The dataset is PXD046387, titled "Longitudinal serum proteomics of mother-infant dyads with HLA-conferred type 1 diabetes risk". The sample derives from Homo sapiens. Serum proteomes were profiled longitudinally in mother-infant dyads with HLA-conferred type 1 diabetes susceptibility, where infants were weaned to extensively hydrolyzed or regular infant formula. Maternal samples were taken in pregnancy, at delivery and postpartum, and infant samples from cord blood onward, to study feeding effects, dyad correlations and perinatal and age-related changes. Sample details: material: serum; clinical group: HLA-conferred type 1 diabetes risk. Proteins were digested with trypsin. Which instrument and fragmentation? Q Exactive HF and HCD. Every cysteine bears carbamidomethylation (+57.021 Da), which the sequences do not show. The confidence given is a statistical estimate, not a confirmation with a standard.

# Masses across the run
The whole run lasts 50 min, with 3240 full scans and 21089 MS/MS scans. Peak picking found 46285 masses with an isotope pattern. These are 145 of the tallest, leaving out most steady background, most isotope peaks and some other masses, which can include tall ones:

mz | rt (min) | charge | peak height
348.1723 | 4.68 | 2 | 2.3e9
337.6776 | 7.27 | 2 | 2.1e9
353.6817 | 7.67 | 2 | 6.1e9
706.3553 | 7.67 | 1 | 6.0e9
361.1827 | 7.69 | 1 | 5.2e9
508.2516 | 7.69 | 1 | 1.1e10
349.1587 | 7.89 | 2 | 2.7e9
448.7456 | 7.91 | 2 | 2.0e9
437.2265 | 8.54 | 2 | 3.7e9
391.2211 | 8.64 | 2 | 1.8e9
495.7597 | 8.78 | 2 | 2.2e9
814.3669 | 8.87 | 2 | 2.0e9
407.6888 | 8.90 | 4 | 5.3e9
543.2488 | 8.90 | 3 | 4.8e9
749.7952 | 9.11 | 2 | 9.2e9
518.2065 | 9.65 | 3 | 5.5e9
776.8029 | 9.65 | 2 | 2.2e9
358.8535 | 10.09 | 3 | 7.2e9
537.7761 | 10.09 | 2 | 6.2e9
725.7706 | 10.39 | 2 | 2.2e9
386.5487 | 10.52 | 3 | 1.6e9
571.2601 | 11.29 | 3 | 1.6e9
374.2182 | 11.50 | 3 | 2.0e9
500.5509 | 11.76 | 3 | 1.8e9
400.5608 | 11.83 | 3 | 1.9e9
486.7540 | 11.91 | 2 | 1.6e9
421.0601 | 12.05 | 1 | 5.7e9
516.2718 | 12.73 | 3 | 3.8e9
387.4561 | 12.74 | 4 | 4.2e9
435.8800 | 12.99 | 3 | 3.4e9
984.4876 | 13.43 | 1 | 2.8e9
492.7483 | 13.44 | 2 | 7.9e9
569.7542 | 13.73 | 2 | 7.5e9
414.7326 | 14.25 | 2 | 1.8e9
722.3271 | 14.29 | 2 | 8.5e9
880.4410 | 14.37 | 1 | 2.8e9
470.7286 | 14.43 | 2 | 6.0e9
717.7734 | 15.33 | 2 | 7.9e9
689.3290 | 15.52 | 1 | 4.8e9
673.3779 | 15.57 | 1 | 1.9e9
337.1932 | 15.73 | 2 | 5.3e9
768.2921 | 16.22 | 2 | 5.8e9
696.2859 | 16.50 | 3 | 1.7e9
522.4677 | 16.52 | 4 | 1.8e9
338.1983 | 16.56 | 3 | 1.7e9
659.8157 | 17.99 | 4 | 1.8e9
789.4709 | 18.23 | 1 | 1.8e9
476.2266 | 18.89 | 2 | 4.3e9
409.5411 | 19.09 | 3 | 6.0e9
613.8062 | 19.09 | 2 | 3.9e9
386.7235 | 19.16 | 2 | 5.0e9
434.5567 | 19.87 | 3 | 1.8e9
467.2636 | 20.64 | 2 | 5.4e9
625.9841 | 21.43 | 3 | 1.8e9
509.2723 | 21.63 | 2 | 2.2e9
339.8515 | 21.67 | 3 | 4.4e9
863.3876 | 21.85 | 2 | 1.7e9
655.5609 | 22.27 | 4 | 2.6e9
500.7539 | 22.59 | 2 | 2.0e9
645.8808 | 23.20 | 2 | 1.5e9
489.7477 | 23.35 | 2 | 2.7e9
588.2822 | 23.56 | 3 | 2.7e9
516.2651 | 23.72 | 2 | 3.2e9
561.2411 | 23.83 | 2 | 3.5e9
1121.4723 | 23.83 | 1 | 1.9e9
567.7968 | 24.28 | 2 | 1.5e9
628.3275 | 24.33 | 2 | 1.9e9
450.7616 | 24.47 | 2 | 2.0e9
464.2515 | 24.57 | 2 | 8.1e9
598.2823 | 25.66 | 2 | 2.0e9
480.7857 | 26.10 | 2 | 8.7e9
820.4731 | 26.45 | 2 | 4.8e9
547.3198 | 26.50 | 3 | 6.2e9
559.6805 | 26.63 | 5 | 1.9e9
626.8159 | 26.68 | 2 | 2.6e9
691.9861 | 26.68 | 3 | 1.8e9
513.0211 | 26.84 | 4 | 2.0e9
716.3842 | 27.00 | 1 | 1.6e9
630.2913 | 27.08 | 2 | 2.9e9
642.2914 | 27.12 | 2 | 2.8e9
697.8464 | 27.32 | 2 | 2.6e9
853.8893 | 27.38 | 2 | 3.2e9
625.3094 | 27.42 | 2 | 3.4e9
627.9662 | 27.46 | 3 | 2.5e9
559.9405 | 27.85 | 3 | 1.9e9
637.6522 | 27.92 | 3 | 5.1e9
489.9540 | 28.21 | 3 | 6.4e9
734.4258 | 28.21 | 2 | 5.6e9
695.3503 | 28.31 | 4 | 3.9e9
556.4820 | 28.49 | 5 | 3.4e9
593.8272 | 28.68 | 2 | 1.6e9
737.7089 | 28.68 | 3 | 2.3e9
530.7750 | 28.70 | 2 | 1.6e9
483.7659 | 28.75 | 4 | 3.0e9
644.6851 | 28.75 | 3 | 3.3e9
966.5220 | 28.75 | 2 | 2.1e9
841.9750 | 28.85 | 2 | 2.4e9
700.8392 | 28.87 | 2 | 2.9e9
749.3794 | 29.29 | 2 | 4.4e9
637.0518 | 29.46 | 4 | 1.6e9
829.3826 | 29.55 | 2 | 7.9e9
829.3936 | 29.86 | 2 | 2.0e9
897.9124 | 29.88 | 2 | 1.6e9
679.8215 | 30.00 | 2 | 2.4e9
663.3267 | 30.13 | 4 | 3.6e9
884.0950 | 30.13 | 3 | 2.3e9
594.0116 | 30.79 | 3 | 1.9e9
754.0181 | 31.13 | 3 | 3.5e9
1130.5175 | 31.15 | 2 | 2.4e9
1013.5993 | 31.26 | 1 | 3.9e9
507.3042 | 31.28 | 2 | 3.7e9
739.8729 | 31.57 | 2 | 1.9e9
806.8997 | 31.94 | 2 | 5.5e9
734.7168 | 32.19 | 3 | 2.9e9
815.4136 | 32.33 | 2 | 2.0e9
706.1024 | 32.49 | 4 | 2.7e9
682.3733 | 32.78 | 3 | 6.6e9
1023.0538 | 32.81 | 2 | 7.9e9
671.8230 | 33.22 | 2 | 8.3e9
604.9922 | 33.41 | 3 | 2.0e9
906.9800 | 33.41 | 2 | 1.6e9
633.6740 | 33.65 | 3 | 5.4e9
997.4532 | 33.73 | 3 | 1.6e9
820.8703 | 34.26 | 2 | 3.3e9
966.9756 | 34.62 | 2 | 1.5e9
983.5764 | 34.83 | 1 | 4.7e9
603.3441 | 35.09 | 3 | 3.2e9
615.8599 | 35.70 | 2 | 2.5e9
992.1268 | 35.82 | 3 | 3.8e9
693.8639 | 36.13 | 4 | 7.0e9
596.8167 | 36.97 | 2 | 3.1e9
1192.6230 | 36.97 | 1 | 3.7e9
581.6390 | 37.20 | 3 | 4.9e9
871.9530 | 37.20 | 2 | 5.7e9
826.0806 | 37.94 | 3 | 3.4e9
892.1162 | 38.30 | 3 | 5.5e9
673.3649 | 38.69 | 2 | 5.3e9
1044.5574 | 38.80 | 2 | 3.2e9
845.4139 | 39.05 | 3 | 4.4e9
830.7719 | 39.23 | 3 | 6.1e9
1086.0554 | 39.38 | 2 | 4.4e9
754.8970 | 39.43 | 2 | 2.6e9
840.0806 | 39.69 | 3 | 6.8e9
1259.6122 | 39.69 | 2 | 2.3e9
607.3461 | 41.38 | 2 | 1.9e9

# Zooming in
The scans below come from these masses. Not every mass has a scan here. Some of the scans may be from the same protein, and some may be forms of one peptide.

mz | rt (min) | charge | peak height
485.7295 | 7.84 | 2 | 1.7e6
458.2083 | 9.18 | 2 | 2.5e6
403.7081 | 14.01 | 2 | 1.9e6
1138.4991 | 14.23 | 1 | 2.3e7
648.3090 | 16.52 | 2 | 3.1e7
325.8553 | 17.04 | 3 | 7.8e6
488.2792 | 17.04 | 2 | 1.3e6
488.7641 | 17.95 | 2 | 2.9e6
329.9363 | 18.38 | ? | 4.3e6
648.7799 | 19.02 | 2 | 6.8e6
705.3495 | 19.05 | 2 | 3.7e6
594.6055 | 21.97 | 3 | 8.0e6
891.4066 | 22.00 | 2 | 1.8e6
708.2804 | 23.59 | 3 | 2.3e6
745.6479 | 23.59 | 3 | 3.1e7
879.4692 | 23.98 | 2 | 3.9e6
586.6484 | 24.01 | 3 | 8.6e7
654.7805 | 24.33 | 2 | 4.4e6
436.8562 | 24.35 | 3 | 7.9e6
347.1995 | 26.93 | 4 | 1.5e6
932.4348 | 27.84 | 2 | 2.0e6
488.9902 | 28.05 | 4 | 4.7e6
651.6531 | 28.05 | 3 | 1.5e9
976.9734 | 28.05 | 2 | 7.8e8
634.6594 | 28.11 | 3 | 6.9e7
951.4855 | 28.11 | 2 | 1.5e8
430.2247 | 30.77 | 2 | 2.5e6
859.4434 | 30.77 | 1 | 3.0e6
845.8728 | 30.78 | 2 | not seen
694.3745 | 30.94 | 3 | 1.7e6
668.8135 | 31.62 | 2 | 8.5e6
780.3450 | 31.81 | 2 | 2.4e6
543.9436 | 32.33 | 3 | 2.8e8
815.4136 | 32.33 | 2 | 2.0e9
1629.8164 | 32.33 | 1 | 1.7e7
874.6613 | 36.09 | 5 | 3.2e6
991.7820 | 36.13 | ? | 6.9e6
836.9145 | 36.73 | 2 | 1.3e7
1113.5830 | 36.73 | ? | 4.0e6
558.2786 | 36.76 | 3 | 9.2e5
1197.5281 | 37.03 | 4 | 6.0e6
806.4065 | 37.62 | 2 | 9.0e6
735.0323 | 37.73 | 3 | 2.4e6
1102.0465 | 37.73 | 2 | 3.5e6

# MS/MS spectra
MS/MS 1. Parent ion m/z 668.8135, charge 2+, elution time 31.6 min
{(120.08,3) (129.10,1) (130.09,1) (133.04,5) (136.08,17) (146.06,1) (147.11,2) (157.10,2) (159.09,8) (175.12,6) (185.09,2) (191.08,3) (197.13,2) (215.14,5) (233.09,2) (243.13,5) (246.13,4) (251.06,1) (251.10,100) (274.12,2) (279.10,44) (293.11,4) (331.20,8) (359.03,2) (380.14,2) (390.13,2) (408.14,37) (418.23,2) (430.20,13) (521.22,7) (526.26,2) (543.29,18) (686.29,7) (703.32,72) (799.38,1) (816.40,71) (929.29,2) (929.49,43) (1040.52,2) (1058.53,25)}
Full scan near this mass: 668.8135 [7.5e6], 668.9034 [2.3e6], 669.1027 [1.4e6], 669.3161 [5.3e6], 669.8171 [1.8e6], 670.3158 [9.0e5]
Likeliest peptide: DYELLCLD[-18.0106]GTR
Confidence: 0.55
Competing matches: DYELLCLDGT[-18.0106]R, probability 0.35
Peak identities (best match): 175.12 = y1, 430.20 = y4, 543.29 = y5, 703.32 = y6, 816.40 = y7, 929.49 = y8, 1058.53 = y9, 279.10 = b2, 408.14 = b3, 521.22 = b4, 526.26 = y5-17, 686.29 = y6-17, 799.38 = y7-17, 1040.52 = y9-18, 390.13 = b3-18, 251.10 = a2, 380.14 = a3, 215.14 = internal EL-28, 243.13 = internal EL, 246.13 = internal LC-28, 274.12 = internal LC, 293.11 = internal YE, 133.04 = Imm-C(cam), 136.08 = Imm-Y

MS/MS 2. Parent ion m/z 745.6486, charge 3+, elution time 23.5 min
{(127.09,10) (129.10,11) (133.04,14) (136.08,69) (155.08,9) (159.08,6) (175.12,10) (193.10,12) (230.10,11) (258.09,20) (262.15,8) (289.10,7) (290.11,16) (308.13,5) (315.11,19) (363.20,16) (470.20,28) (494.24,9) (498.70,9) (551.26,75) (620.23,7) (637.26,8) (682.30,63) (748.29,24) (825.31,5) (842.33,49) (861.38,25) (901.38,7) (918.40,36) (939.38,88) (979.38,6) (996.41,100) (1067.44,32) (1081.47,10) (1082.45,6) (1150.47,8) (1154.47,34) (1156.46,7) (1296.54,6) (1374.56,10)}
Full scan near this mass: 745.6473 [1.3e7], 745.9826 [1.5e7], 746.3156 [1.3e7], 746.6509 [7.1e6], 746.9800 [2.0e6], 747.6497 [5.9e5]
Likeliest peptide: KEDSCQLGYSAGPCMGMTSR
Confidence: 0.99
Peak identities: 175.12 = y1, 262.15 = y2, 363.20 = y3, 494.24 = y4, 551.26 = y5, 682.30 = y6, 842.33 = y7, 939.38 = y8, 470.20 = y8^2, 996.41 = y9, 498.70 = y9^2, 1067.44 = y10, 1154.47 = y11, 1374.56 = y13, 620.23 = b5, 748.29 = b6, 861.38 = b7, 918.40 = b8, 1081.47 = b9, 825.31 = y7-17, 979.38 = y9-17, 901.38 = b8-17, 127.09 = internal GP-28, 155.08 = internal GP, 159.08 = internal SA, 230.10 = internal PC-28, 258.09 = internal PC, 289.10 = internal CQ, 290.11 = internal GYS-18, 308.13 = internal GYS, 315.11 = internal GPC, 133.04 = Imm-C(cam), 136.08 = Imm-Y

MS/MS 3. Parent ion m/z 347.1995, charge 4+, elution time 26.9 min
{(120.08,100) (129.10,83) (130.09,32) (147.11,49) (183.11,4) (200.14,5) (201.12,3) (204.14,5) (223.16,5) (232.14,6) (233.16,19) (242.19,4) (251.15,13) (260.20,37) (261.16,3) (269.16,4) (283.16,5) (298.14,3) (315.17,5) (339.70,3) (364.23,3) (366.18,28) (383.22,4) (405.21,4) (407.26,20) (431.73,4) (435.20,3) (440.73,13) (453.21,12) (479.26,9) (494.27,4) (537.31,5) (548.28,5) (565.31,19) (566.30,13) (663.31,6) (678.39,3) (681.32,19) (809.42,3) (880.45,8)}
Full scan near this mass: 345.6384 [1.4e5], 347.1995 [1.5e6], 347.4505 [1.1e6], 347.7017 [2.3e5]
Likeliest peptide: AKDLHLSDVFLK
Confidence: 0.99
Peak identities: 147.11 = y1, 260.20 = y2, 407.26 = y3, 204.14 = y3^2, 200.14 = b2, 315.17 = b3, 565.31 = b5, 283.16 = b5^2, 678.39 = b6, 339.70 = b6^2, 383.22 = b7^2, 880.45 = b8, 440.73 = b8^2, 129.10 = y1-18, 130.09 = y1-17, 242.19 = y2-18, 183.11 = b2-17, 298.14 = b3-17, 548.28 = b5-17, 431.73 = b8-18^2, 537.31 = a5, 201.12 = internal LS, 223.16 = internal LH-28, 233.16 = internal FL-28, 251.15 = internal LH, 261.16 = internal FL, 364.23 = internal LHL, 366.18 = internal DLH, 453.21 = internal HLSD, 479.26 = internal DLHL, 494.27 = internal KDLH, 120.08 = Imm-F

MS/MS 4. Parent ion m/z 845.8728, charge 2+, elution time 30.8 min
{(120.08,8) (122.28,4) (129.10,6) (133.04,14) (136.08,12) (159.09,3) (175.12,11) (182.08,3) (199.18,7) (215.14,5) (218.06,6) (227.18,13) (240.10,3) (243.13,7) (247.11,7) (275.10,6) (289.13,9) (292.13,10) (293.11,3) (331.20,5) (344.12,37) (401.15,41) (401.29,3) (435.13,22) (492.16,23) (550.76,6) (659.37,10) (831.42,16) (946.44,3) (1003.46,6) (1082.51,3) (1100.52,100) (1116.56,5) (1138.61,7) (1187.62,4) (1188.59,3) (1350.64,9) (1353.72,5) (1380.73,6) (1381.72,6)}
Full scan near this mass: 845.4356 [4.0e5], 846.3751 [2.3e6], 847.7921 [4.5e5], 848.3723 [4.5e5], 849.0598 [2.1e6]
Likeliest peptide: [-18.0106]-EYCGVPGDGDEELLR
Confidence: 0.70
Peak identities: 175.12 = y1, 401.29 = y3, 659.37 = y5, 831.42 = y7, 946.44 = y8, 1003.46 = y9, 1100.52 = y10, 550.76 = y10^2, 275.10 = b2, 435.13 = b3, 492.16 = b4, 1082.51 = y10-18, 247.11 = a2, 199.18 = internal LL-28, 215.14 = internal EL-28, 218.06 = internal CG, 227.18 = internal LL, 243.13 = internal EL, 133.04 = Imm-C(cam), 136.08 = Imm-Y

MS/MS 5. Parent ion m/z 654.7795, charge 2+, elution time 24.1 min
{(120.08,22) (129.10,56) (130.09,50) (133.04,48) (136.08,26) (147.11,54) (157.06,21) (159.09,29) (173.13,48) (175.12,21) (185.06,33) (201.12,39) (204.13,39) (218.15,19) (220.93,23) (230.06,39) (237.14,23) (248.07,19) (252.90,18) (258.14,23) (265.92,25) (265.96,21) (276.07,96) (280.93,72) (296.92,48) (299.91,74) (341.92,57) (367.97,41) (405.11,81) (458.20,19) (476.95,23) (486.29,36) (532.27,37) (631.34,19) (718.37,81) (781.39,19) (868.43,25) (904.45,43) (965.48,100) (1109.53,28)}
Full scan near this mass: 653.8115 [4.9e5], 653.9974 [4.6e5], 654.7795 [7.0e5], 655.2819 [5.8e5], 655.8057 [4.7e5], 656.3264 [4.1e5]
Likeliest peptide: CDEWSVNS[+27.9949]VGK
Confidence: 0.85
Peak identities: 147.11 = y1, 204.13 = y2, 532.27 = y5, 631.34 = y6, 718.37 = y7, 904.45 = y8, 276.07 = b2, 405.11 = b3, 129.10 = y1-18, 130.09 = y1-17, 133.04 = a1, 248.07 = a2, 159.09 = Imm-W

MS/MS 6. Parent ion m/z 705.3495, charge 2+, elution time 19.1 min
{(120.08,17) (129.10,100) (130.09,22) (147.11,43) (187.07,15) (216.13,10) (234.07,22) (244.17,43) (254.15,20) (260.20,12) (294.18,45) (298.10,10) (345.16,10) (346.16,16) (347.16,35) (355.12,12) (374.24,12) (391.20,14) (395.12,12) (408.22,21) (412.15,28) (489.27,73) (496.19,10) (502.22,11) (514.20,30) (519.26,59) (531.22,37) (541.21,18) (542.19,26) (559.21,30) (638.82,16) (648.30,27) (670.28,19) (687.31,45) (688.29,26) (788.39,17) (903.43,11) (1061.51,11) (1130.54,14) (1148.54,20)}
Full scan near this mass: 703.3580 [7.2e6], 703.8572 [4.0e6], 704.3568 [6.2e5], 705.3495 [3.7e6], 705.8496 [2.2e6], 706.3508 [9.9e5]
Likeliest peptide: KSASDLTW[+31.9898]DNLK
Confidence: 0.35
Peak identities: 147.11 = y1, 260.20 = y2, 374.24 = y3, 489.27 = y4, 216.13 = b2, 129.10 = y1-18, 130.09 = y1-17, 903.43 = b8-18

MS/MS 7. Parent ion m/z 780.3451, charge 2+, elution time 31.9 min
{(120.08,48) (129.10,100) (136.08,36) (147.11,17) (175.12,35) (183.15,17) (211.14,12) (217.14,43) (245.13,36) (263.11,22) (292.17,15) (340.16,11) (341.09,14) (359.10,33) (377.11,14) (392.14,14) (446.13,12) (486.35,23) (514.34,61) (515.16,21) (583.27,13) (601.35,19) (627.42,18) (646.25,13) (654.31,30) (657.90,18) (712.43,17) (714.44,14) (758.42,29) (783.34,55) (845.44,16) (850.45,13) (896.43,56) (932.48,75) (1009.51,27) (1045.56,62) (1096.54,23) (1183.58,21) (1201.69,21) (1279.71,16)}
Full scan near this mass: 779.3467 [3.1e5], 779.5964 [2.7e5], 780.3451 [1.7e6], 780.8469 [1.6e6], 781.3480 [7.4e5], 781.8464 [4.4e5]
Likeliest peptide: CS[+27.9949]TSSLLEACTFR
Confidence: 0.40
Competing matches: CST[+27.9949]SSLLEACTFR, probability 0.25; [+27.9949]-CSTSSLLEACTFR, probability 0.25
Peak identities (best match): 175.12 = y1, 583.27 = y4, 654.31 = y5, 783.34 = y6, 896.43 = y7, 1009.51 = y8, 1096.54 = y9, 1183.58 = y10, 377.11 = b3, 359.10 = b3-18, 446.13 = b4-18, 646.25 = b6-18, 120.08 = Imm-F

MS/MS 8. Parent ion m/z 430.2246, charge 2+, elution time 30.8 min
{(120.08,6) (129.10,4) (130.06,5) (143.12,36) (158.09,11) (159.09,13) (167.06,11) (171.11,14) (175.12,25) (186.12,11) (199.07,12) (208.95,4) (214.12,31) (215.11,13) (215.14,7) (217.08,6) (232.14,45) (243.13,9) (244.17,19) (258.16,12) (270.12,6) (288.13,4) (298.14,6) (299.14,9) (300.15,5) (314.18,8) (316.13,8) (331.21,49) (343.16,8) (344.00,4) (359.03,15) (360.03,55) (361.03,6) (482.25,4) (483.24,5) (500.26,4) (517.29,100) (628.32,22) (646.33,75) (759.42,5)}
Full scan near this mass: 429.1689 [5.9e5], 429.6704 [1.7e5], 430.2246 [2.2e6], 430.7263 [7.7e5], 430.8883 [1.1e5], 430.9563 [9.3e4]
Likeliest peptide: [+43.0058]-GLEWVGR
Confidence: 0.90
Peak identities: 175.12 = y1, 232.14 = y2, 331.21 = y3, 517.29 = y4, 646.33 = y5, 759.42 = y6, 214.12 = b2, 343.16 = b3, 158.09 = y1-17, 215.11 = y2-17, 314.18 = y3-17, 500.26 = y4-17, 186.12 = a2, 215.14 = internal LE-28, 243.13 = internal LE, 288.13 = internal EW-28, 316.13 = internal EW, 159.09 = Imm-W

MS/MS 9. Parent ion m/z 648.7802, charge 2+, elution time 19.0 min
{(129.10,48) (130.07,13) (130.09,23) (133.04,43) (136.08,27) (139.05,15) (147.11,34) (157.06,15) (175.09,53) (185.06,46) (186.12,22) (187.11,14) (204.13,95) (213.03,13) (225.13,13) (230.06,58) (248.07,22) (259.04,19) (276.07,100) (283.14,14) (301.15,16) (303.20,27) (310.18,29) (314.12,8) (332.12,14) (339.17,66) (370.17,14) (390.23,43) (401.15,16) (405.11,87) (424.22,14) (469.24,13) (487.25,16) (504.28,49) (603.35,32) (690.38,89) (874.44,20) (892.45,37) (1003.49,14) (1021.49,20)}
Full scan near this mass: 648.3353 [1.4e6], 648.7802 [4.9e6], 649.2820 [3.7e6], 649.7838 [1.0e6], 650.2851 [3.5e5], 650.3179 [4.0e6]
Relative to scan 5, this peptide measures about 12.00 Da lighter. The peaks in common include that scan's b2, b3, y1 and y2. Moved by the same mass: that scan's y8 to 892.45.
Likeliest peptide: CDEW[+15.9949]SVNSVGK
Confidence: 0.90
Peak identities: 147.11 = y1, 204.13 = y2, 303.20 = y3, 390.23 = y4, 504.28 = y5, 603.35 = y6, 690.38 = y7, 892.45 = y8, 1021.49 = y9, 276.07 = b2, 405.11 = b3, 129.10 = y1-18, 130.09 = y1-17, 186.12 = y2-18, 187.11 = y2-17, 487.25 = y5-17, 874.44 = y8-18, 1003.49 = y9-18, 133.04 = a1, 248.07 = a2, 283.14 = internal SVN-18, 301.15 = internal SVN, 314.12 = internal EW[+15.9949]-18, 332.12 = internal EW[+15.9949]

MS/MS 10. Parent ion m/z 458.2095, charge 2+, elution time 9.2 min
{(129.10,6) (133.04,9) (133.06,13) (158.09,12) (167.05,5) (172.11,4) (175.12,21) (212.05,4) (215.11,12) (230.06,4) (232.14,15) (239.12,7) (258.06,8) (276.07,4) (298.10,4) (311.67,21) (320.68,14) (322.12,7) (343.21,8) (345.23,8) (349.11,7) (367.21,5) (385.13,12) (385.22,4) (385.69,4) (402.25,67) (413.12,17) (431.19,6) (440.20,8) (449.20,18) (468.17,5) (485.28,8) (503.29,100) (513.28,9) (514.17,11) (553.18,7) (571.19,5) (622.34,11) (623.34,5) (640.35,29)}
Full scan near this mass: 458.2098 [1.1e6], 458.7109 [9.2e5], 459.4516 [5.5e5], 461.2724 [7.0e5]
Likeliest peptide: [+27.9949]-SCHTGLGR
Confidence: 0.90
Peak identities: 175.12 = y1, 232.14 = y2, 345.23 = y3, 402.25 = y4, 503.29 = y5, 640.35 = y6, 320.68 = y6^2, 276.07 = b2, 413.12 = b3, 514.17 = b4, 571.19 = b5, 158.09 = y1-17, 215.11 = y2-17, 385.22 = y4-17, 485.28 = y5-18, 622.34 = y6-18, 311.67 = y6-18^2, 258.06 = b2-18, 553.18 = b5-18, 385.13 = a3, 449.20 = precursor-18^2, 239.12 = internal HT, 298.10 = internal CH, 133.04 = Imm-C(cam)

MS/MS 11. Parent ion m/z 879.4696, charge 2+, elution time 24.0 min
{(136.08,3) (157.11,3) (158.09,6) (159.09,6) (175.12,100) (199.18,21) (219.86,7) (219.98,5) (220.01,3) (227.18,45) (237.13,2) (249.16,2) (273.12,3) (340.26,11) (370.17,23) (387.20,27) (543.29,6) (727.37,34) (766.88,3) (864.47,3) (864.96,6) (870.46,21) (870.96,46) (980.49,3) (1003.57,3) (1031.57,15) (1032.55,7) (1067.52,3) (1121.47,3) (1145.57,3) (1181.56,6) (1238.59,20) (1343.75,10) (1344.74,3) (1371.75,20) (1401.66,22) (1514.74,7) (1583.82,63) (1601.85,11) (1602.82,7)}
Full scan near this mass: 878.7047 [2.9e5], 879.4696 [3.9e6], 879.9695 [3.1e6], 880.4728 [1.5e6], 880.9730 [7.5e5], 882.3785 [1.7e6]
Likeliest peptide: LLIYGNSNRPSGVPDR
Confidence: 0.90
Peak identities: 175.12 = y1, 387.20 = y3, 543.29 = y5, 727.37 = y7, 227.18 = b2, 340.26 = b3, 1031.57 = b9, 1371.75 = b13, 1583.82 = b15, 157.11 = y1-18, 158.09 = y1-17, 273.12 = y2-17, 370.17 = y3-17, 980.49 = y9-17, 1067.52 = y10-17, 1238.59 = y12-17, 1401.66 = y13-17, 1514.74 = y14-17, 199.18 = a2, 1003.57 = a9, 1343.75 = a13, 870.96 = precursor-17^2, 136.08 = Imm-Y

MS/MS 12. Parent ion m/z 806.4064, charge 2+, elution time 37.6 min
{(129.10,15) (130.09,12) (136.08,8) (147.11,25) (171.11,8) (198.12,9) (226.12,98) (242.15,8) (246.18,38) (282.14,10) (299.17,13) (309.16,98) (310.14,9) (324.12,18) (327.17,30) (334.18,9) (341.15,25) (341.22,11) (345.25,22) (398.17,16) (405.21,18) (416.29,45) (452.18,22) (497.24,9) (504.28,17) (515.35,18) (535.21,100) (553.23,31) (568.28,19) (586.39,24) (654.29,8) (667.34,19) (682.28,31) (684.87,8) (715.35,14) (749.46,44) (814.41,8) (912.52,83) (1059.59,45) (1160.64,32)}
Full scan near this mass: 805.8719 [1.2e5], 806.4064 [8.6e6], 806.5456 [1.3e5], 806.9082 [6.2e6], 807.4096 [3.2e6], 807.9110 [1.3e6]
Likeliest peptide: [-18.0106]-EDPQTFYYAVAVVK
Confidence: 0.75
Peak identities: 147.11 = y1, 246.18 = y2, 345.25 = y3, 416.29 = y4, 515.35 = y5, 586.39 = y6, 749.46 = y7, 912.52 = y8, 1059.59 = y9, 1160.64 = y10, 324.12 = b3, 452.18 = b4, 553.23 = b5, 129.10 = y1-18, 130.09 = y1-17, 684.87 = y12-17^2, 535.21 = b5-18, 682.28 = b6-18, 171.11 = internal AV, 198.12 = internal PQ-28, 226.12 = internal PQ, 242.15 = internal AVA, 309.16 = internal PQT-18, 327.17 = internal PQT, 334.18 = internal YAV, 341.15 = internal DPQ, 341.22 = internal AVAV, 398.17 = internal YYA, 405.21 = internal YAVA, 497.24 = internal YYAV, 136.08 = Imm-Y

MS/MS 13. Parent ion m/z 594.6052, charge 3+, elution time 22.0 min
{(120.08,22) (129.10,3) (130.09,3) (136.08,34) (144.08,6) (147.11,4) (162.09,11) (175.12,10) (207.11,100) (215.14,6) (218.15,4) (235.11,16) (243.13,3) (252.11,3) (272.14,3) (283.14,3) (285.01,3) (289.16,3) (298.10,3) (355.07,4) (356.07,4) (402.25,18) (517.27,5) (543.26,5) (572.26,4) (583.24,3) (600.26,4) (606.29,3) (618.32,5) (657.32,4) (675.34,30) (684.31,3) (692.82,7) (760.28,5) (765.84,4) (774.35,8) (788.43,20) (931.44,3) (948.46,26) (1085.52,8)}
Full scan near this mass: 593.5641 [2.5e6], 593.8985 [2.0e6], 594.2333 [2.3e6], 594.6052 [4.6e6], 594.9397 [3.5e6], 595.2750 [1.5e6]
Likeliest peptide: SFYANNHCIGTDLNR
Confidence: 0.99
Peak identities: 175.12 = y1, 289.16 = y2, 402.25 = y3, 517.27 = y4, 618.32 = y5, 675.34 = y6, 788.43 = y7, 948.46 = y8, 1085.52 = y9, 543.26 = y9^2, 692.82 = y12^2, 774.35 = y13^2, 235.11 = b2, 272.14 = y2-17, 684.31 = y12-17^2, 765.84 = y13-17^2, 207.11 = a2, 252.11 = internal NH, 298.10 = internal HC, 120.08 = Imm-F, 136.08 = Imm-Y

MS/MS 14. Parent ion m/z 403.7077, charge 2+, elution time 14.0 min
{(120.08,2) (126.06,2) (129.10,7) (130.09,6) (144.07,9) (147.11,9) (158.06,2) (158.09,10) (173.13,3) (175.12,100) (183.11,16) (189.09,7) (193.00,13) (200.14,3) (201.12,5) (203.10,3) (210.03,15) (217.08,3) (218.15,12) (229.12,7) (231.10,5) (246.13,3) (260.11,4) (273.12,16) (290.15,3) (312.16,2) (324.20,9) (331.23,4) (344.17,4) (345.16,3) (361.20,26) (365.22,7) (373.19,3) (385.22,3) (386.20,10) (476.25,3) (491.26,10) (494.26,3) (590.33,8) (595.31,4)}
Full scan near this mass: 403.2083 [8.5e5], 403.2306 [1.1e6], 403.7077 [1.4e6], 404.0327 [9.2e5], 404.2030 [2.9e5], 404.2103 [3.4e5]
Likeliest peptide: DTVCLAK
Confidence: 0.99
Peak identities: 147.11 = y1, 218.15 = y2, 331.23 = y3, 491.26 = y4, 590.33 = y5, 217.08 = b2, 129.10 = y1-18, 130.09 = y1-17, 200.14 = y2-18, 201.12 = y2-17, 189.09 = a2

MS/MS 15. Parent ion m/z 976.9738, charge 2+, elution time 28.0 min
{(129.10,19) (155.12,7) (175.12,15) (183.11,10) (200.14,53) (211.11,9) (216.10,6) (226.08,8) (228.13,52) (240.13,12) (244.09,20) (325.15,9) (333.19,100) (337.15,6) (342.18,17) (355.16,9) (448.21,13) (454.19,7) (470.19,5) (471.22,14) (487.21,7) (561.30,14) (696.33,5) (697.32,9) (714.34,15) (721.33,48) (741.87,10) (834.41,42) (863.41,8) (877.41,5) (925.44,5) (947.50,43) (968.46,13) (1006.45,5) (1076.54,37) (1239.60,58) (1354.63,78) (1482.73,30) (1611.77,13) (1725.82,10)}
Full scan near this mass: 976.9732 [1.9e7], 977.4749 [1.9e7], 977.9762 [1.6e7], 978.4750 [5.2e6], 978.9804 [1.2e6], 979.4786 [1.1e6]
Likeliest peptide: NLNEKDYELLCLDGTR
Confidence: 0.99
Peak identities: 175.12 = y1, 333.19 = y3, 448.21 = y4, 561.30 = y5, 721.33 = y6, 834.41 = y7, 947.50 = y8, 1076.54 = y9, 1239.60 = y10, 1354.63 = y11, 1482.73 = y12, 741.87 = y12^2, 1611.77 = y13, 1725.82 = y14, 863.41 = y14^2, 228.13 = b2, 342.18 = b3, 471.22 = b4, 714.34 = b6, 877.41 = b7, 1006.45 = b8, 211.11 = b2-17, 325.15 = b3-17, 454.19 = b4-17, 696.33 = b6-18, 697.32 = b6-17, 200.14 = a2, 968.46 = precursor-17^2, 216.10 = internal NE-28, 226.08 = internal NE-18, 244.09 = internal NE, 487.21 = internal NEKD

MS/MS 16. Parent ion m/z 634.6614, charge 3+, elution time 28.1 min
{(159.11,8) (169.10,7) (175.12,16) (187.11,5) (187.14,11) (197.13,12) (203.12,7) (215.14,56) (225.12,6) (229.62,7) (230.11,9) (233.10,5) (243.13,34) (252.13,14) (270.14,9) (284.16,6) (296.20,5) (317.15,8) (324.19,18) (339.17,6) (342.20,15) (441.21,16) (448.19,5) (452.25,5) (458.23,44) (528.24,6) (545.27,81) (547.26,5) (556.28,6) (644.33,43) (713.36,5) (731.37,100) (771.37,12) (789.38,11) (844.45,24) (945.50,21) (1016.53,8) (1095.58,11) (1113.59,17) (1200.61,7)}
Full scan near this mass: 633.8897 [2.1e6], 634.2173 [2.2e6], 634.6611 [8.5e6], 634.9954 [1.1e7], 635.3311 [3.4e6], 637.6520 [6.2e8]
Likeliest peptide: EIVMTQSPATLSVSPGER
Confidence: 0.99
Peak identities: 175.12 = y1, 458.23 = y4, 229.62 = y4^2, 545.27 = y5, 644.33 = y6, 731.37 = y7, 844.45 = y8, 945.50 = y9, 1016.53 = y10, 1113.59 = y11, 1200.61 = y12, 243.13 = b2, 342.20 = b3, 789.38 = b7, 441.21 = y4-17, 528.24 = y5-17, 713.36 = y7-18, 1095.58 = y11-18, 225.12 = b2-18, 324.19 = b3-18, 556.28 = b5-18, 771.37 = b7-18, 215.14 = a2, 159.11 = internal SV-28, 169.10 = internal PA, 187.11 = internal SV, 230.11 = internal TQ, 233.10 = internal MT, 252.13 = internal PAT-18, 270.14 = internal PAT, 284.16 = internal VSP, 317.15 = internal TQS, 448.19 = internal MTQS

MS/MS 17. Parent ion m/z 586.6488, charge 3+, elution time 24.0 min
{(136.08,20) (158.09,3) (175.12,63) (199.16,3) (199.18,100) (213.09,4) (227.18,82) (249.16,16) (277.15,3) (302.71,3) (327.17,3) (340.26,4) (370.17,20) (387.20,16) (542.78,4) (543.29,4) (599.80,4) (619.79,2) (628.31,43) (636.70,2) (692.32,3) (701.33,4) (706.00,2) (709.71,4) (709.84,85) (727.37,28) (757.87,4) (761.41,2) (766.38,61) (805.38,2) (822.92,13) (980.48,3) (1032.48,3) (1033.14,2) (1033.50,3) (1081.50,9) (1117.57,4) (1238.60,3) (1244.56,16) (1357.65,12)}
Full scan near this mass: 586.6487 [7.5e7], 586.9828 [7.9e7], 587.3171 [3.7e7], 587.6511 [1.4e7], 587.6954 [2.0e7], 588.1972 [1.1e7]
The same neutral mass as scan 11, in a different charge state and at about the same time. The peaks in common include that scan's b2, b3, y1, y3, y5 and y7.
Likeliest peptide: LLIYGNSNRPSGVPDR
Confidence: 0.99
Peak identities: 175.12 = y1, 387.20 = y3, 543.29 = y5, 727.37 = y7, 542.78 = y10^2, 599.80 = y11^2, 628.31 = y12^2, 709.84 = y13^2, 766.38 = y14^2, 822.92 = y15^2, 227.18 = b2, 340.26 = b3, 158.09 = y1-17, 370.17 = y3-17, 701.33 = y13-17^2, 757.87 = y14-17^2, 199.18 = a2, 213.09 = internal PD, 249.16 = internal IY-28, 277.15 = internal IY, 136.08 = Imm-Y

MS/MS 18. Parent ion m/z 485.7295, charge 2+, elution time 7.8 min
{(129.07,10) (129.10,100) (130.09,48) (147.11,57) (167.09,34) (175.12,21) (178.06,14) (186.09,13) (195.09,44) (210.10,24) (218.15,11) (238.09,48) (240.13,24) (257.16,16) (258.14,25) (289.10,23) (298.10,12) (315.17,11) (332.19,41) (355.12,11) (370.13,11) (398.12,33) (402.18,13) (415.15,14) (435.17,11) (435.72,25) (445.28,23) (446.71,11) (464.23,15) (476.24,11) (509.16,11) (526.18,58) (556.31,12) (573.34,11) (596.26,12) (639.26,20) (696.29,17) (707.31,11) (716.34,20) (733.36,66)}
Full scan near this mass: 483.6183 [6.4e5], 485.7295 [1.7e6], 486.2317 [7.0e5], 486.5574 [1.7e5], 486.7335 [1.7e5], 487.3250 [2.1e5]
Likeliest peptide: [+43.0058]-GHCQLGQK
Confidence: 0.90
Peak identities: 147.11 = y1, 332.19 = y3, 445.28 = y4, 573.34 = y5, 733.36 = y6, 435.72 = y7^2, 238.09 = b2, 398.12 = b3, 526.18 = b4, 639.26 = b5, 696.29 = b6, 129.10 = y1-18, 130.09 = y1-17, 257.16 = y2-18, 258.14 = y2-17, 315.17 = y3-17, 556.31 = y5-17, 716.34 = y6-17, 509.16 = b4-17, 210.10 = a2, 370.13 = a3, 186.09 = internal GQ, 289.10 = internal CQ, 298.10 = internal HC, 402.18 = internal CQL

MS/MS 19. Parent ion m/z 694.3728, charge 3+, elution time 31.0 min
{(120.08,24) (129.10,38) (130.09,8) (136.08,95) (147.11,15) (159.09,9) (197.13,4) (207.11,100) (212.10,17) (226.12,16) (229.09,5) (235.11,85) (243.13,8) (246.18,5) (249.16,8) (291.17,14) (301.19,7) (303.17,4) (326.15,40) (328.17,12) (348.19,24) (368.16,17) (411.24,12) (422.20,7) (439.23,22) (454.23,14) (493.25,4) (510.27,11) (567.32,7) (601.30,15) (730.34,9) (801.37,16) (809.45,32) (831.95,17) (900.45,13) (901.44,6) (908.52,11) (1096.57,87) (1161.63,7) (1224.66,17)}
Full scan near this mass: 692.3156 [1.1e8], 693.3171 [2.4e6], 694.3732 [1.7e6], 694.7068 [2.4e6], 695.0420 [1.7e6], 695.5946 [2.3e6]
Likeliest peptide: AYLAPNNLKPVVAEFYGSK
Confidence: 0.99
Peak identities: 147.11 = y1, 291.17 = y3, 454.23 = y4, 601.30 = y5, 730.34 = y6, 801.37 = y7, 900.45 = y8, 1096.57 = y10, 1224.66 = y11, 831.95 = y15^2, 235.11 = b2, 348.19 = b3, 129.10 = y1-18, 130.09 = y1-17, 207.11 = a2, 197.13 = internal PV, 212.10 = internal PN, 229.09 = internal NN, 326.15 = internal PNN, 439.23 = internal PNNL, 567.32 = internal PNNLK, 120.08 = Imm-F, 136.08 = Imm-Y

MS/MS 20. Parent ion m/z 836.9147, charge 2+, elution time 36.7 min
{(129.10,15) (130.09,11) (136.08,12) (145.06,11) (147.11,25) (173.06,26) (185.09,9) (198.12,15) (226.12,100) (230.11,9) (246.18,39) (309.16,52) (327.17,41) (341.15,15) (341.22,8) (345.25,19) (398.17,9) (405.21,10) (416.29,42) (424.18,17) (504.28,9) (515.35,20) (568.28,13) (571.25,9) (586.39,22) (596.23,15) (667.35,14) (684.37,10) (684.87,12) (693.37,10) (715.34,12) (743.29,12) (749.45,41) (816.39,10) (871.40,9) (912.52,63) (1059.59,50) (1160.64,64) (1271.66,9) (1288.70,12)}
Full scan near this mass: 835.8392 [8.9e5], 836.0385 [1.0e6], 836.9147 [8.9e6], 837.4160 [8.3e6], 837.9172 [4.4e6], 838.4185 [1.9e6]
Likeliest peptide: [+43.0058]-EDPQTFYYAVAVVK
Confidence: 0.90
Peak identities: 147.11 = y1, 246.18 = y2, 345.25 = y3, 416.29 = y4, 515.35 = y5, 586.39 = y6, 749.45 = y7, 912.52 = y8, 1059.59 = y9, 1160.64 = y10, 1288.70 = y11, 693.37 = y12^2, 173.06 = b1, 129.10 = y1-18, 130.09 = y1-17, 1271.66 = y11-17, 684.37 = y12-18^2, 684.87 = y12-17^2, 596.23 = b5-18, 145.06 = a1, 198.12 = internal PQ-28, 226.12 = internal PQ, 230.11 = internal QT, 309.16 = internal PQT-18, 327.17 = internal PQT, 341.15 = internal DPQ, 341.22 = internal AVAV, 398.17 = internal YYA, 405.21 = internal YAVA, 136.08 = Imm-Y

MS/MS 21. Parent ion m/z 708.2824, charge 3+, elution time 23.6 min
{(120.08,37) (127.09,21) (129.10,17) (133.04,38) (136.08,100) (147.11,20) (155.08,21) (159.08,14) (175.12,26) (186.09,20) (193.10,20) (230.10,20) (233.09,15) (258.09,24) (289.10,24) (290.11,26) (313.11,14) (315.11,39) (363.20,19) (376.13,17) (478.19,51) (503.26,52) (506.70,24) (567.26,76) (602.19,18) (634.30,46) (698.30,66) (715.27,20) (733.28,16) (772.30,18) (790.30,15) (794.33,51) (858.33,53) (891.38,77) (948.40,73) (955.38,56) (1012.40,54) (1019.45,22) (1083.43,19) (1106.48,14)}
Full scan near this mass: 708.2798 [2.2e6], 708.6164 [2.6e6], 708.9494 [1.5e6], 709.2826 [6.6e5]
Likeliest peptide: EDSCQLGYSAGPCMGM[+15.9949]TSR
Confidence: 0.99
Peak identities: 175.12 = y1, 363.20 = y3, 567.26 = y5, 698.30 = y6, 858.33 = y7, 955.38 = y8, 478.19 = y8^2, 1012.40 = y9, 506.70 = y9^2, 1083.43 = y10, 733.28 = b6, 790.30 = b7, 503.26 = y5-64, 634.30 = y6-64, 794.33 = y7-64, 891.38 = y8-64, 948.40 = y9-64, 1106.48 = y11-64, 602.19 = b5-18, 715.27 = b6-18, 772.30 = b7-18, 127.09 = internal GP-28, 155.08 = internal GP, 159.08 = internal SA, 230.10 = internal PC-28, 258.09 = internal PC, 289.10 = internal CQ, 315.11 = internal GPC, 376.13 = internal SCQ, 133.04 = Imm-C(cam), 136.08 = Imm-Y

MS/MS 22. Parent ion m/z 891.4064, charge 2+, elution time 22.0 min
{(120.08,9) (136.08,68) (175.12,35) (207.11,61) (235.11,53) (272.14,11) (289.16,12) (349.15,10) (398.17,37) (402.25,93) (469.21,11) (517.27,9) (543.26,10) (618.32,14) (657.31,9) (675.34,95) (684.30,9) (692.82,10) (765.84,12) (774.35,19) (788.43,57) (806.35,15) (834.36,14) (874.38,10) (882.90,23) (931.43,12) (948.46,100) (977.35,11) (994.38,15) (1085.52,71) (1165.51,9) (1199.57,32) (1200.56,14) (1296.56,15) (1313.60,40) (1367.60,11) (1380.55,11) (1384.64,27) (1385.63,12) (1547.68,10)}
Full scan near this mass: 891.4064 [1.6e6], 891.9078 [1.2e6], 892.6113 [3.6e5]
The same neutral mass as scan 13, in a different charge state and at about the same time. Recurring here: that scan's y5, y6, y7, y8, y9, y9^2, y12^2 and y13^2.
Likeliest peptide: SFYANNHCIGTDLNR
Confidence: 0.99
Peak identities: 175.12 = y1, 289.16 = y2, 402.25 = y3, 517.27 = y4, 618.32 = y5, 675.34 = y6, 788.43 = y7, 948.46 = y8, 1085.52 = y9, 543.26 = y9^2, 1199.57 = y10, 1313.60 = y11, 657.31 = y11^2, 1384.64 = y12, 692.82 = y12^2, 1547.68 = y13, 774.35 = y13^2, 235.11 = b2, 398.17 = b3, 469.21 = b4, 834.36 = b7, 994.38 = b8, 1380.55 = b12, 272.14 = y2-17, 931.43 = y8-17, 1296.56 = y11-17, 1367.60 = y12-17, 684.30 = y12-17^2, 765.84 = y13-17^2, 977.35 = b8-17, 207.11 = a2, 806.35 = a7, 882.90 = precursor-17^2, 349.15 = internal YAN, 120.08 = Imm-F, 136.08 = Imm-Y

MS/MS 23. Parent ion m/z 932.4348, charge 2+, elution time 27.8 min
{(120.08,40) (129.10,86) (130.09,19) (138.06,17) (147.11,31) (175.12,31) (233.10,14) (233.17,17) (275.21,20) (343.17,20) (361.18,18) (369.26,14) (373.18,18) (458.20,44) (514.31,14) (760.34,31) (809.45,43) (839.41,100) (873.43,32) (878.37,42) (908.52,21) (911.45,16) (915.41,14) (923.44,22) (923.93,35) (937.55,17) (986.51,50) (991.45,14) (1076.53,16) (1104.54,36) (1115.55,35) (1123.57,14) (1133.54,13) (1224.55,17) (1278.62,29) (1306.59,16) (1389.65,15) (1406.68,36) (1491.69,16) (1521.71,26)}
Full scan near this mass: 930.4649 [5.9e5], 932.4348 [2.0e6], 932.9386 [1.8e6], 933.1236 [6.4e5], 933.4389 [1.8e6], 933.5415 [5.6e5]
Likeliest peptide: ADRDQYELLCLD[-18.0106]NTR
Confidence: 0.85
Peak identities: 175.12 = y1, 760.34 = y6, 873.43 = y7, 986.51 = y8, 1115.55 = y9, 1278.62 = y10, 1406.68 = y11, 1521.71 = y12, 839.41 = y13^2, 343.17 = b3, 458.20 = b4, 878.37 = b7, 991.45 = b8, 1104.54 = b9, 373.18 = y3-17, 1389.65 = y11-17, 923.44 = precursor-18^2, 923.93 = precursor-17^2

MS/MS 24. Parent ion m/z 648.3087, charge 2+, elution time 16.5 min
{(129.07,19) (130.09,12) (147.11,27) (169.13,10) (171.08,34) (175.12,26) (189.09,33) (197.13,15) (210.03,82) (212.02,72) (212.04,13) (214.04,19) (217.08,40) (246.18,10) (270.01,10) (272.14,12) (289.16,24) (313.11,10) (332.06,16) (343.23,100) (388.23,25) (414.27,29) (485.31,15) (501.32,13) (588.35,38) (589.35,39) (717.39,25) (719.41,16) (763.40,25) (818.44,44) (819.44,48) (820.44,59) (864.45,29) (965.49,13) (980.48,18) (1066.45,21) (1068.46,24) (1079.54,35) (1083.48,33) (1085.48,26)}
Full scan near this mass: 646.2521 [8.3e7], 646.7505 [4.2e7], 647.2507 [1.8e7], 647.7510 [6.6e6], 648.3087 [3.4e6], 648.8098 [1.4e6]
Likeliest peptide: TDGGTTDYAAPVK
Confidence: 0.99
Peak identities: 147.11 = y1, 246.18 = y2, 343.23 = y3, 414.27 = y4, 485.31 = y5, 763.40 = y7, 864.45 = y8, 965.49 = y9, 1079.54 = y11, 217.08 = b2, 130.09 = y1-17, 313.11 = b4-18, 189.09 = a2

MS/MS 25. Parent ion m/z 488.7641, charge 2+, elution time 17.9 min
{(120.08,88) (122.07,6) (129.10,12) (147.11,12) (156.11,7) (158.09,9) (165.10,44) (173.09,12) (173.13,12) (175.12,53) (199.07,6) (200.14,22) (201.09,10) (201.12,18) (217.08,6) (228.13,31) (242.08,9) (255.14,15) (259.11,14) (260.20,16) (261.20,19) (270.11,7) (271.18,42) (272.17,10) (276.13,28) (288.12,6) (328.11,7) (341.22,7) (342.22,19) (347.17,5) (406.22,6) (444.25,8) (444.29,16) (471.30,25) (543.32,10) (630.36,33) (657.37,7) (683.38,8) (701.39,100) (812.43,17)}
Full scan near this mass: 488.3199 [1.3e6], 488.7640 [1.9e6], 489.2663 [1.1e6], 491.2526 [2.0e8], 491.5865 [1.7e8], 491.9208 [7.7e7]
Likeliest peptide: FQASVATPR
Confidence: 0.99
Peak identities: 175.12 = y1, 272.17 = y2, 444.25 = y4, 543.32 = y5, 630.36 = y6, 701.39 = y7, 276.13 = b2, 347.17 = b3, 158.09 = y1-17, 255.14 = y2-17, 683.38 = y7-18, 812.43 = y8-17, 406.22 = y8-18^2, 259.11 = b2-17, 173.09 = internal AT, 120.08 = Imm-F

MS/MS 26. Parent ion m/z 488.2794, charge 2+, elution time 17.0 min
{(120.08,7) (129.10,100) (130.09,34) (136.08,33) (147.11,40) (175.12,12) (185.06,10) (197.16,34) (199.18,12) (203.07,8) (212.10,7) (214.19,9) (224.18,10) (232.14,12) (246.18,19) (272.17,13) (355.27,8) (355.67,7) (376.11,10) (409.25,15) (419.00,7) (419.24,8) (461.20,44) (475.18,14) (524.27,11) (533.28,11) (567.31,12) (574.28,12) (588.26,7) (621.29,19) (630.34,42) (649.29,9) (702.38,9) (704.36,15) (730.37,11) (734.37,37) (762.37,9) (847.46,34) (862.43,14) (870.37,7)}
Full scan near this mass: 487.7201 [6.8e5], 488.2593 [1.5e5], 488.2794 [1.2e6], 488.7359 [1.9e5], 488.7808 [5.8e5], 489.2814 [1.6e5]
Likeliest peptide: KLIN[-17.0265]DYVK
Confidence: 0.90
Peak identities: 147.11 = y1, 246.18 = y2, 409.25 = y3, 524.27 = y4, 621.29 = y5, 734.37 = y6, 847.46 = y7, 355.27 = b3, 567.31 = b5, 730.37 = b6, 129.10 = y1-18, 130.09 = y1-17, 224.18 = b2-18, 214.19 = a2, 702.38 = a6, 376.11 = internal N[-17.0265]DY, 475.18 = internal N[-17.0265]DYV, 136.08 = Imm-Y

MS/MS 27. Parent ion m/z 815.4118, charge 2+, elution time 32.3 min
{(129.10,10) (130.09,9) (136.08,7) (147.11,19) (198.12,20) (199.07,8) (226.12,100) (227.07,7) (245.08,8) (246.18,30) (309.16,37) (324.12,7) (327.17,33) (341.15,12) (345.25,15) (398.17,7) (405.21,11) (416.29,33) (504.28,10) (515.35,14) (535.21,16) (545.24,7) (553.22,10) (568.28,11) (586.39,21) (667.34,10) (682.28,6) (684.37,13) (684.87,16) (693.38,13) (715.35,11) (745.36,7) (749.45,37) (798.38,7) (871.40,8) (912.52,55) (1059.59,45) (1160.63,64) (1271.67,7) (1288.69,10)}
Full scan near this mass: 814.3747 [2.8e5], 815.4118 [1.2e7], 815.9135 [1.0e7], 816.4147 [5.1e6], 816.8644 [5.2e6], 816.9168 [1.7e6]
Compared with scan 20, this peptide measures about 43.01 Da lighter. Shared peaks include scan 20's y5, y6, y7, y8, y9, y10, y11 and y12^2.
Likeliest peptide: EDPQTFYYAVAVVK
Confidence: 0.99
Peak identities: 147.11 = y1, 246.18 = y2, 345.25 = y3, 416.29 = y4, 515.35 = y5, 586.39 = y6, 749.45 = y7, 912.52 = y8, 1059.59 = y9, 1160.63 = y10, 1288.69 = y11, 693.38 = y12^2, 245.08 = b2, 129.10 = y1-18, 130.09 = y1-17, 1271.67 = y11-17, 684.37 = y12-18^2, 684.87 = y12-17^2, 227.07 = b2-18, 324.12 = b3-18, 553.22 = b5-18, 198.12 = internal PQ-28, 226.12 = internal PQ, 309.16 = internal PQT-18, 327.17 = internal PQT, 341.15 = internal DPQ, 398.17 = internal YYA, 405.21 = internal YAVA, 545.24 = internal FYYA, 136.08 = Imm-Y

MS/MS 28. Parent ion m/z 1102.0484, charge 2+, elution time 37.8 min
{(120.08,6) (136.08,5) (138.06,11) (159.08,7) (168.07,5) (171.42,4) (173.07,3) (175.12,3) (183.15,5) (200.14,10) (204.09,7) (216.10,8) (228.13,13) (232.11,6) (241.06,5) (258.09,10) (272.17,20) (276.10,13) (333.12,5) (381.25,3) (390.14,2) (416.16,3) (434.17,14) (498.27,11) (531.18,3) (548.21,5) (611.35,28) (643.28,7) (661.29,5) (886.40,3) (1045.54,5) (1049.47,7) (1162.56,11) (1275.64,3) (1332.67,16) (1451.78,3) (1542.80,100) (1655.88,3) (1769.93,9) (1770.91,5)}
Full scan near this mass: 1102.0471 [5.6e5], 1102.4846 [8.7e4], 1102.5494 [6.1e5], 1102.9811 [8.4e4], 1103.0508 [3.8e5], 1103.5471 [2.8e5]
Likeliest peptide: SAGW[+31.9898]NIPIGLLYCDLPEPR
Confidence: 0.90
Peak identities: 175.12 = y1, 272.17 = y2, 498.27 = y4, 611.35 = y5, 886.40 = y7, 1049.47 = y8, 1162.56 = y9, 1275.64 = y10, 1332.67 = y11, 1542.80 = y13, 1655.88 = y14, 1769.93 = y15, 159.08 = b2, 216.10 = b3, 434.17 = b4, 548.21 = b5, 661.29 = b6, 416.16 = b4-18, 531.18 = b5-17, 643.28 = b6-18, 200.14 = internal NI-28, 228.13 = internal NI, 276.10 = internal GW[+31.9898], 333.12 = internal W[+31.9898]N, 381.25 = internal IPIG, 390.14 = internal GW[+31.9898]N, 136.08 = Imm-Y

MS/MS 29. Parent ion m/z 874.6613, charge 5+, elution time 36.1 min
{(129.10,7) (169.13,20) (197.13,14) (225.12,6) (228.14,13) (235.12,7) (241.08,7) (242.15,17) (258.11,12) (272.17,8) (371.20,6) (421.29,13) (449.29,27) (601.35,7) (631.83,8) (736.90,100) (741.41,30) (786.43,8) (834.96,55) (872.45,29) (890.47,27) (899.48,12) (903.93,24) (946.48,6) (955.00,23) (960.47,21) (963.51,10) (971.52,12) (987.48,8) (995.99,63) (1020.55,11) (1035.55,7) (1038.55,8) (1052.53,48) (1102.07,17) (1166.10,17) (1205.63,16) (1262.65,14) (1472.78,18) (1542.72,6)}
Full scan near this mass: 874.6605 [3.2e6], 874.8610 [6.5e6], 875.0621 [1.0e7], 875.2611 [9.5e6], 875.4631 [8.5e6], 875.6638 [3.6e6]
Likeliest peptide: VVLHPDFNIQNYNHDIALVQLQEPVPLGPHVMPVCLPR
Confidence: 0.99
Peak identities: 272.17 = y2, 741.41 = y6, 872.45 = y7, 971.52 = y8, 1205.63 = y10, 1262.65 = y11, 631.83 = y11^2, 1472.78 = y13, 736.90 = y13^2, 786.43 = y14^2, 834.96 = y15^2, 899.48 = y16^2, 963.51 = y17^2, 449.29 = b4, 1035.55 = b9, 903.93 = b15^2, 960.47 = b16^2, 995.99 = b17^2, 1052.53 = b18^2, 1102.07 = b19^2, 1166.10 = b20^2, 890.47 = y16-18^2, 955.00 = y17-17^2, 987.48 = b17-17^2, 421.29 = a4, 169.13 = internal PV-28, 197.13 = internal PV, 228.14 = internal NI, 235.12 = internal HP, 242.15 = internal IQ, 258.11 = internal QE, 601.35 = internal PLGPHV

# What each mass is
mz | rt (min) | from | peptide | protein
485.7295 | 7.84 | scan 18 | [+43.0058]-GHCQLGQK | C6
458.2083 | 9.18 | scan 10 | [+27.9949]-SCHTGLGR | TF
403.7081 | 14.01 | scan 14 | DTVCLAK | TF
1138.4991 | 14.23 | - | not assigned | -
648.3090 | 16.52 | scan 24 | TDGGTTDYAAPVK | IGHV3-15
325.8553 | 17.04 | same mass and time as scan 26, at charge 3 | KLIN[-17.0265]DYVK | SERPINA3
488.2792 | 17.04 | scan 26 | KLIN[-17.0265]DYVK | SERPINA3
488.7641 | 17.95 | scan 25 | FQASVATPR | MBL2
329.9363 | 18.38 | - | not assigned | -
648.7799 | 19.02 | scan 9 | CDEW[+15.9949]SVNSVGK | TF
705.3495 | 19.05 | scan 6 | KSASDLTW[+31.9898]DNLK (only a guess) | TF, if the peptide is right
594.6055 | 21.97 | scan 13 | SFYANNHCIGTDLNR | CPB2
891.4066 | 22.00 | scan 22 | SFYANNHCIGTDLNR | CPB2
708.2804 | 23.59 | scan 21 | EDSCQLGYSAGPCMGM[+15.9949]TSR | AMBP
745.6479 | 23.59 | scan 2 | KEDSCQLGYSAGPCMGMTSR | AMBP
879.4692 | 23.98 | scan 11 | LLIYGNSNRPSGVPDR | IGLV1-40
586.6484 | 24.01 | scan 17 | LLIYGNSNRPSGVPDR | IGLV1-40
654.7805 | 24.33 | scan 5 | CDEWSVNS[+27.9949]VGK | TF
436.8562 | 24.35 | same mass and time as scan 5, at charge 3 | CDEWSVNS[+27.9949]VGK | TF
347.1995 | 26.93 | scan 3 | AKDLHLSDVFLK | C6
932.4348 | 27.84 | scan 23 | ADRDQYELLCLD[-18.0106]NTR | TF
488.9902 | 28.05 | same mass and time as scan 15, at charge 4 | NLNEKDYELLCLDGTR | TF
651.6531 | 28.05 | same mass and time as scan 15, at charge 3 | NLNEKDYELLCLDGTR | TF
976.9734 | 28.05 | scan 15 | NLNEKDYELLCLDGTR | TF
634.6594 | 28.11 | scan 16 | EIVMTQSPATLSVSPGER | IGKV3D-15 (or a close relative)
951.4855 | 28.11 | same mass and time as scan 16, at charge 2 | EIVMTQSPATLSVSPGER | IGKV3D-15 (or a close relative)
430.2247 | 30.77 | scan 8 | [+43.0058]-GLEWVGR | IGHV3-15 (or a close relative)
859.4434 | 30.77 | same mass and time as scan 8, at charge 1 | [+43.0058]-GLEWVGR | IGHV3-15 (or a close relative)
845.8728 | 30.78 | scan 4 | [-18.0106]-EYCGVPGDGDEELLR (uncertain) | AMBP, if the peptide is right
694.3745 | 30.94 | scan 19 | AYLAPNNLKPVVAEFYGSK | TF
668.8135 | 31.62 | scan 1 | DYELLCLD[-18.0106]GTR (site uncertain) | TF
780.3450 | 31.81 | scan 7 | CS[+27.9949]TSSLLEACTFR (site uncertain) | TF
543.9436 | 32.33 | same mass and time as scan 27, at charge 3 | EDPQTFYYAVAVVK | TF
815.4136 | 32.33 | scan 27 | EDPQTFYYAVAVVK | TF
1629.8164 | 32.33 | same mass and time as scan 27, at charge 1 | EDPQTFYYAVAVVK | TF
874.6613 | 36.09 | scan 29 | VVLHPDFNIQNYNHDIALVQLQEPVPLGPHVMPVCLPR | MASP1
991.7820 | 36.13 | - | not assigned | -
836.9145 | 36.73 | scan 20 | [+43.0058]-EDPQTFYYAVAVVK | TF
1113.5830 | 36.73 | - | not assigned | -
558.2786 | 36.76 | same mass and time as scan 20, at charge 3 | [+43.0058]-EDPQTFYYAVAVVK | TF
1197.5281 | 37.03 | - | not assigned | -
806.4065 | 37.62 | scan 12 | [-18.0106]-EDPQTFYYAVAVVK (uncertain) | TF, if the peptide is right
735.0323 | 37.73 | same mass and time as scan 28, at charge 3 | SAGW[+31.9898]NIPIGLLYCDLPEPR | TF
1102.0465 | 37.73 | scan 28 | SAGW[+31.9898]NIPIGLLYCDLPEPR | TF

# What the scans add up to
- Scans 1, 5, 7, 9, 10, 14, 15, 19, 20, 23, 27 and 28: 10 peptides of Serotransferrin (TF, P02787). These scans cover residues 89-121, 136-162, 237-251, 374-384, 572-587, 653-659 and 684-696 of its 698 residues. Scans 6 and 12 may belong here too.
- Scans 2 and 21: 2 peptides of Protein AMBP (AMBP, P02760). These scans cover residues 227-246 of its 352 residues. Scan 4 may belong here too.
- Scans 3 and 18: 2 peptides of Complement component C6 (C6, P13671). These scans cover residues 329-340 and 771-778 of its 934 residues.
- Scans 8 and 24: 2 peptides of Immunoglobulin heavy variable 3-15 (IGHV3-15, A0A0B4J1V0). These scans cover residues 63-69 and 74-86 of its 119 residues. 1 of the peptides could also come from a close relative.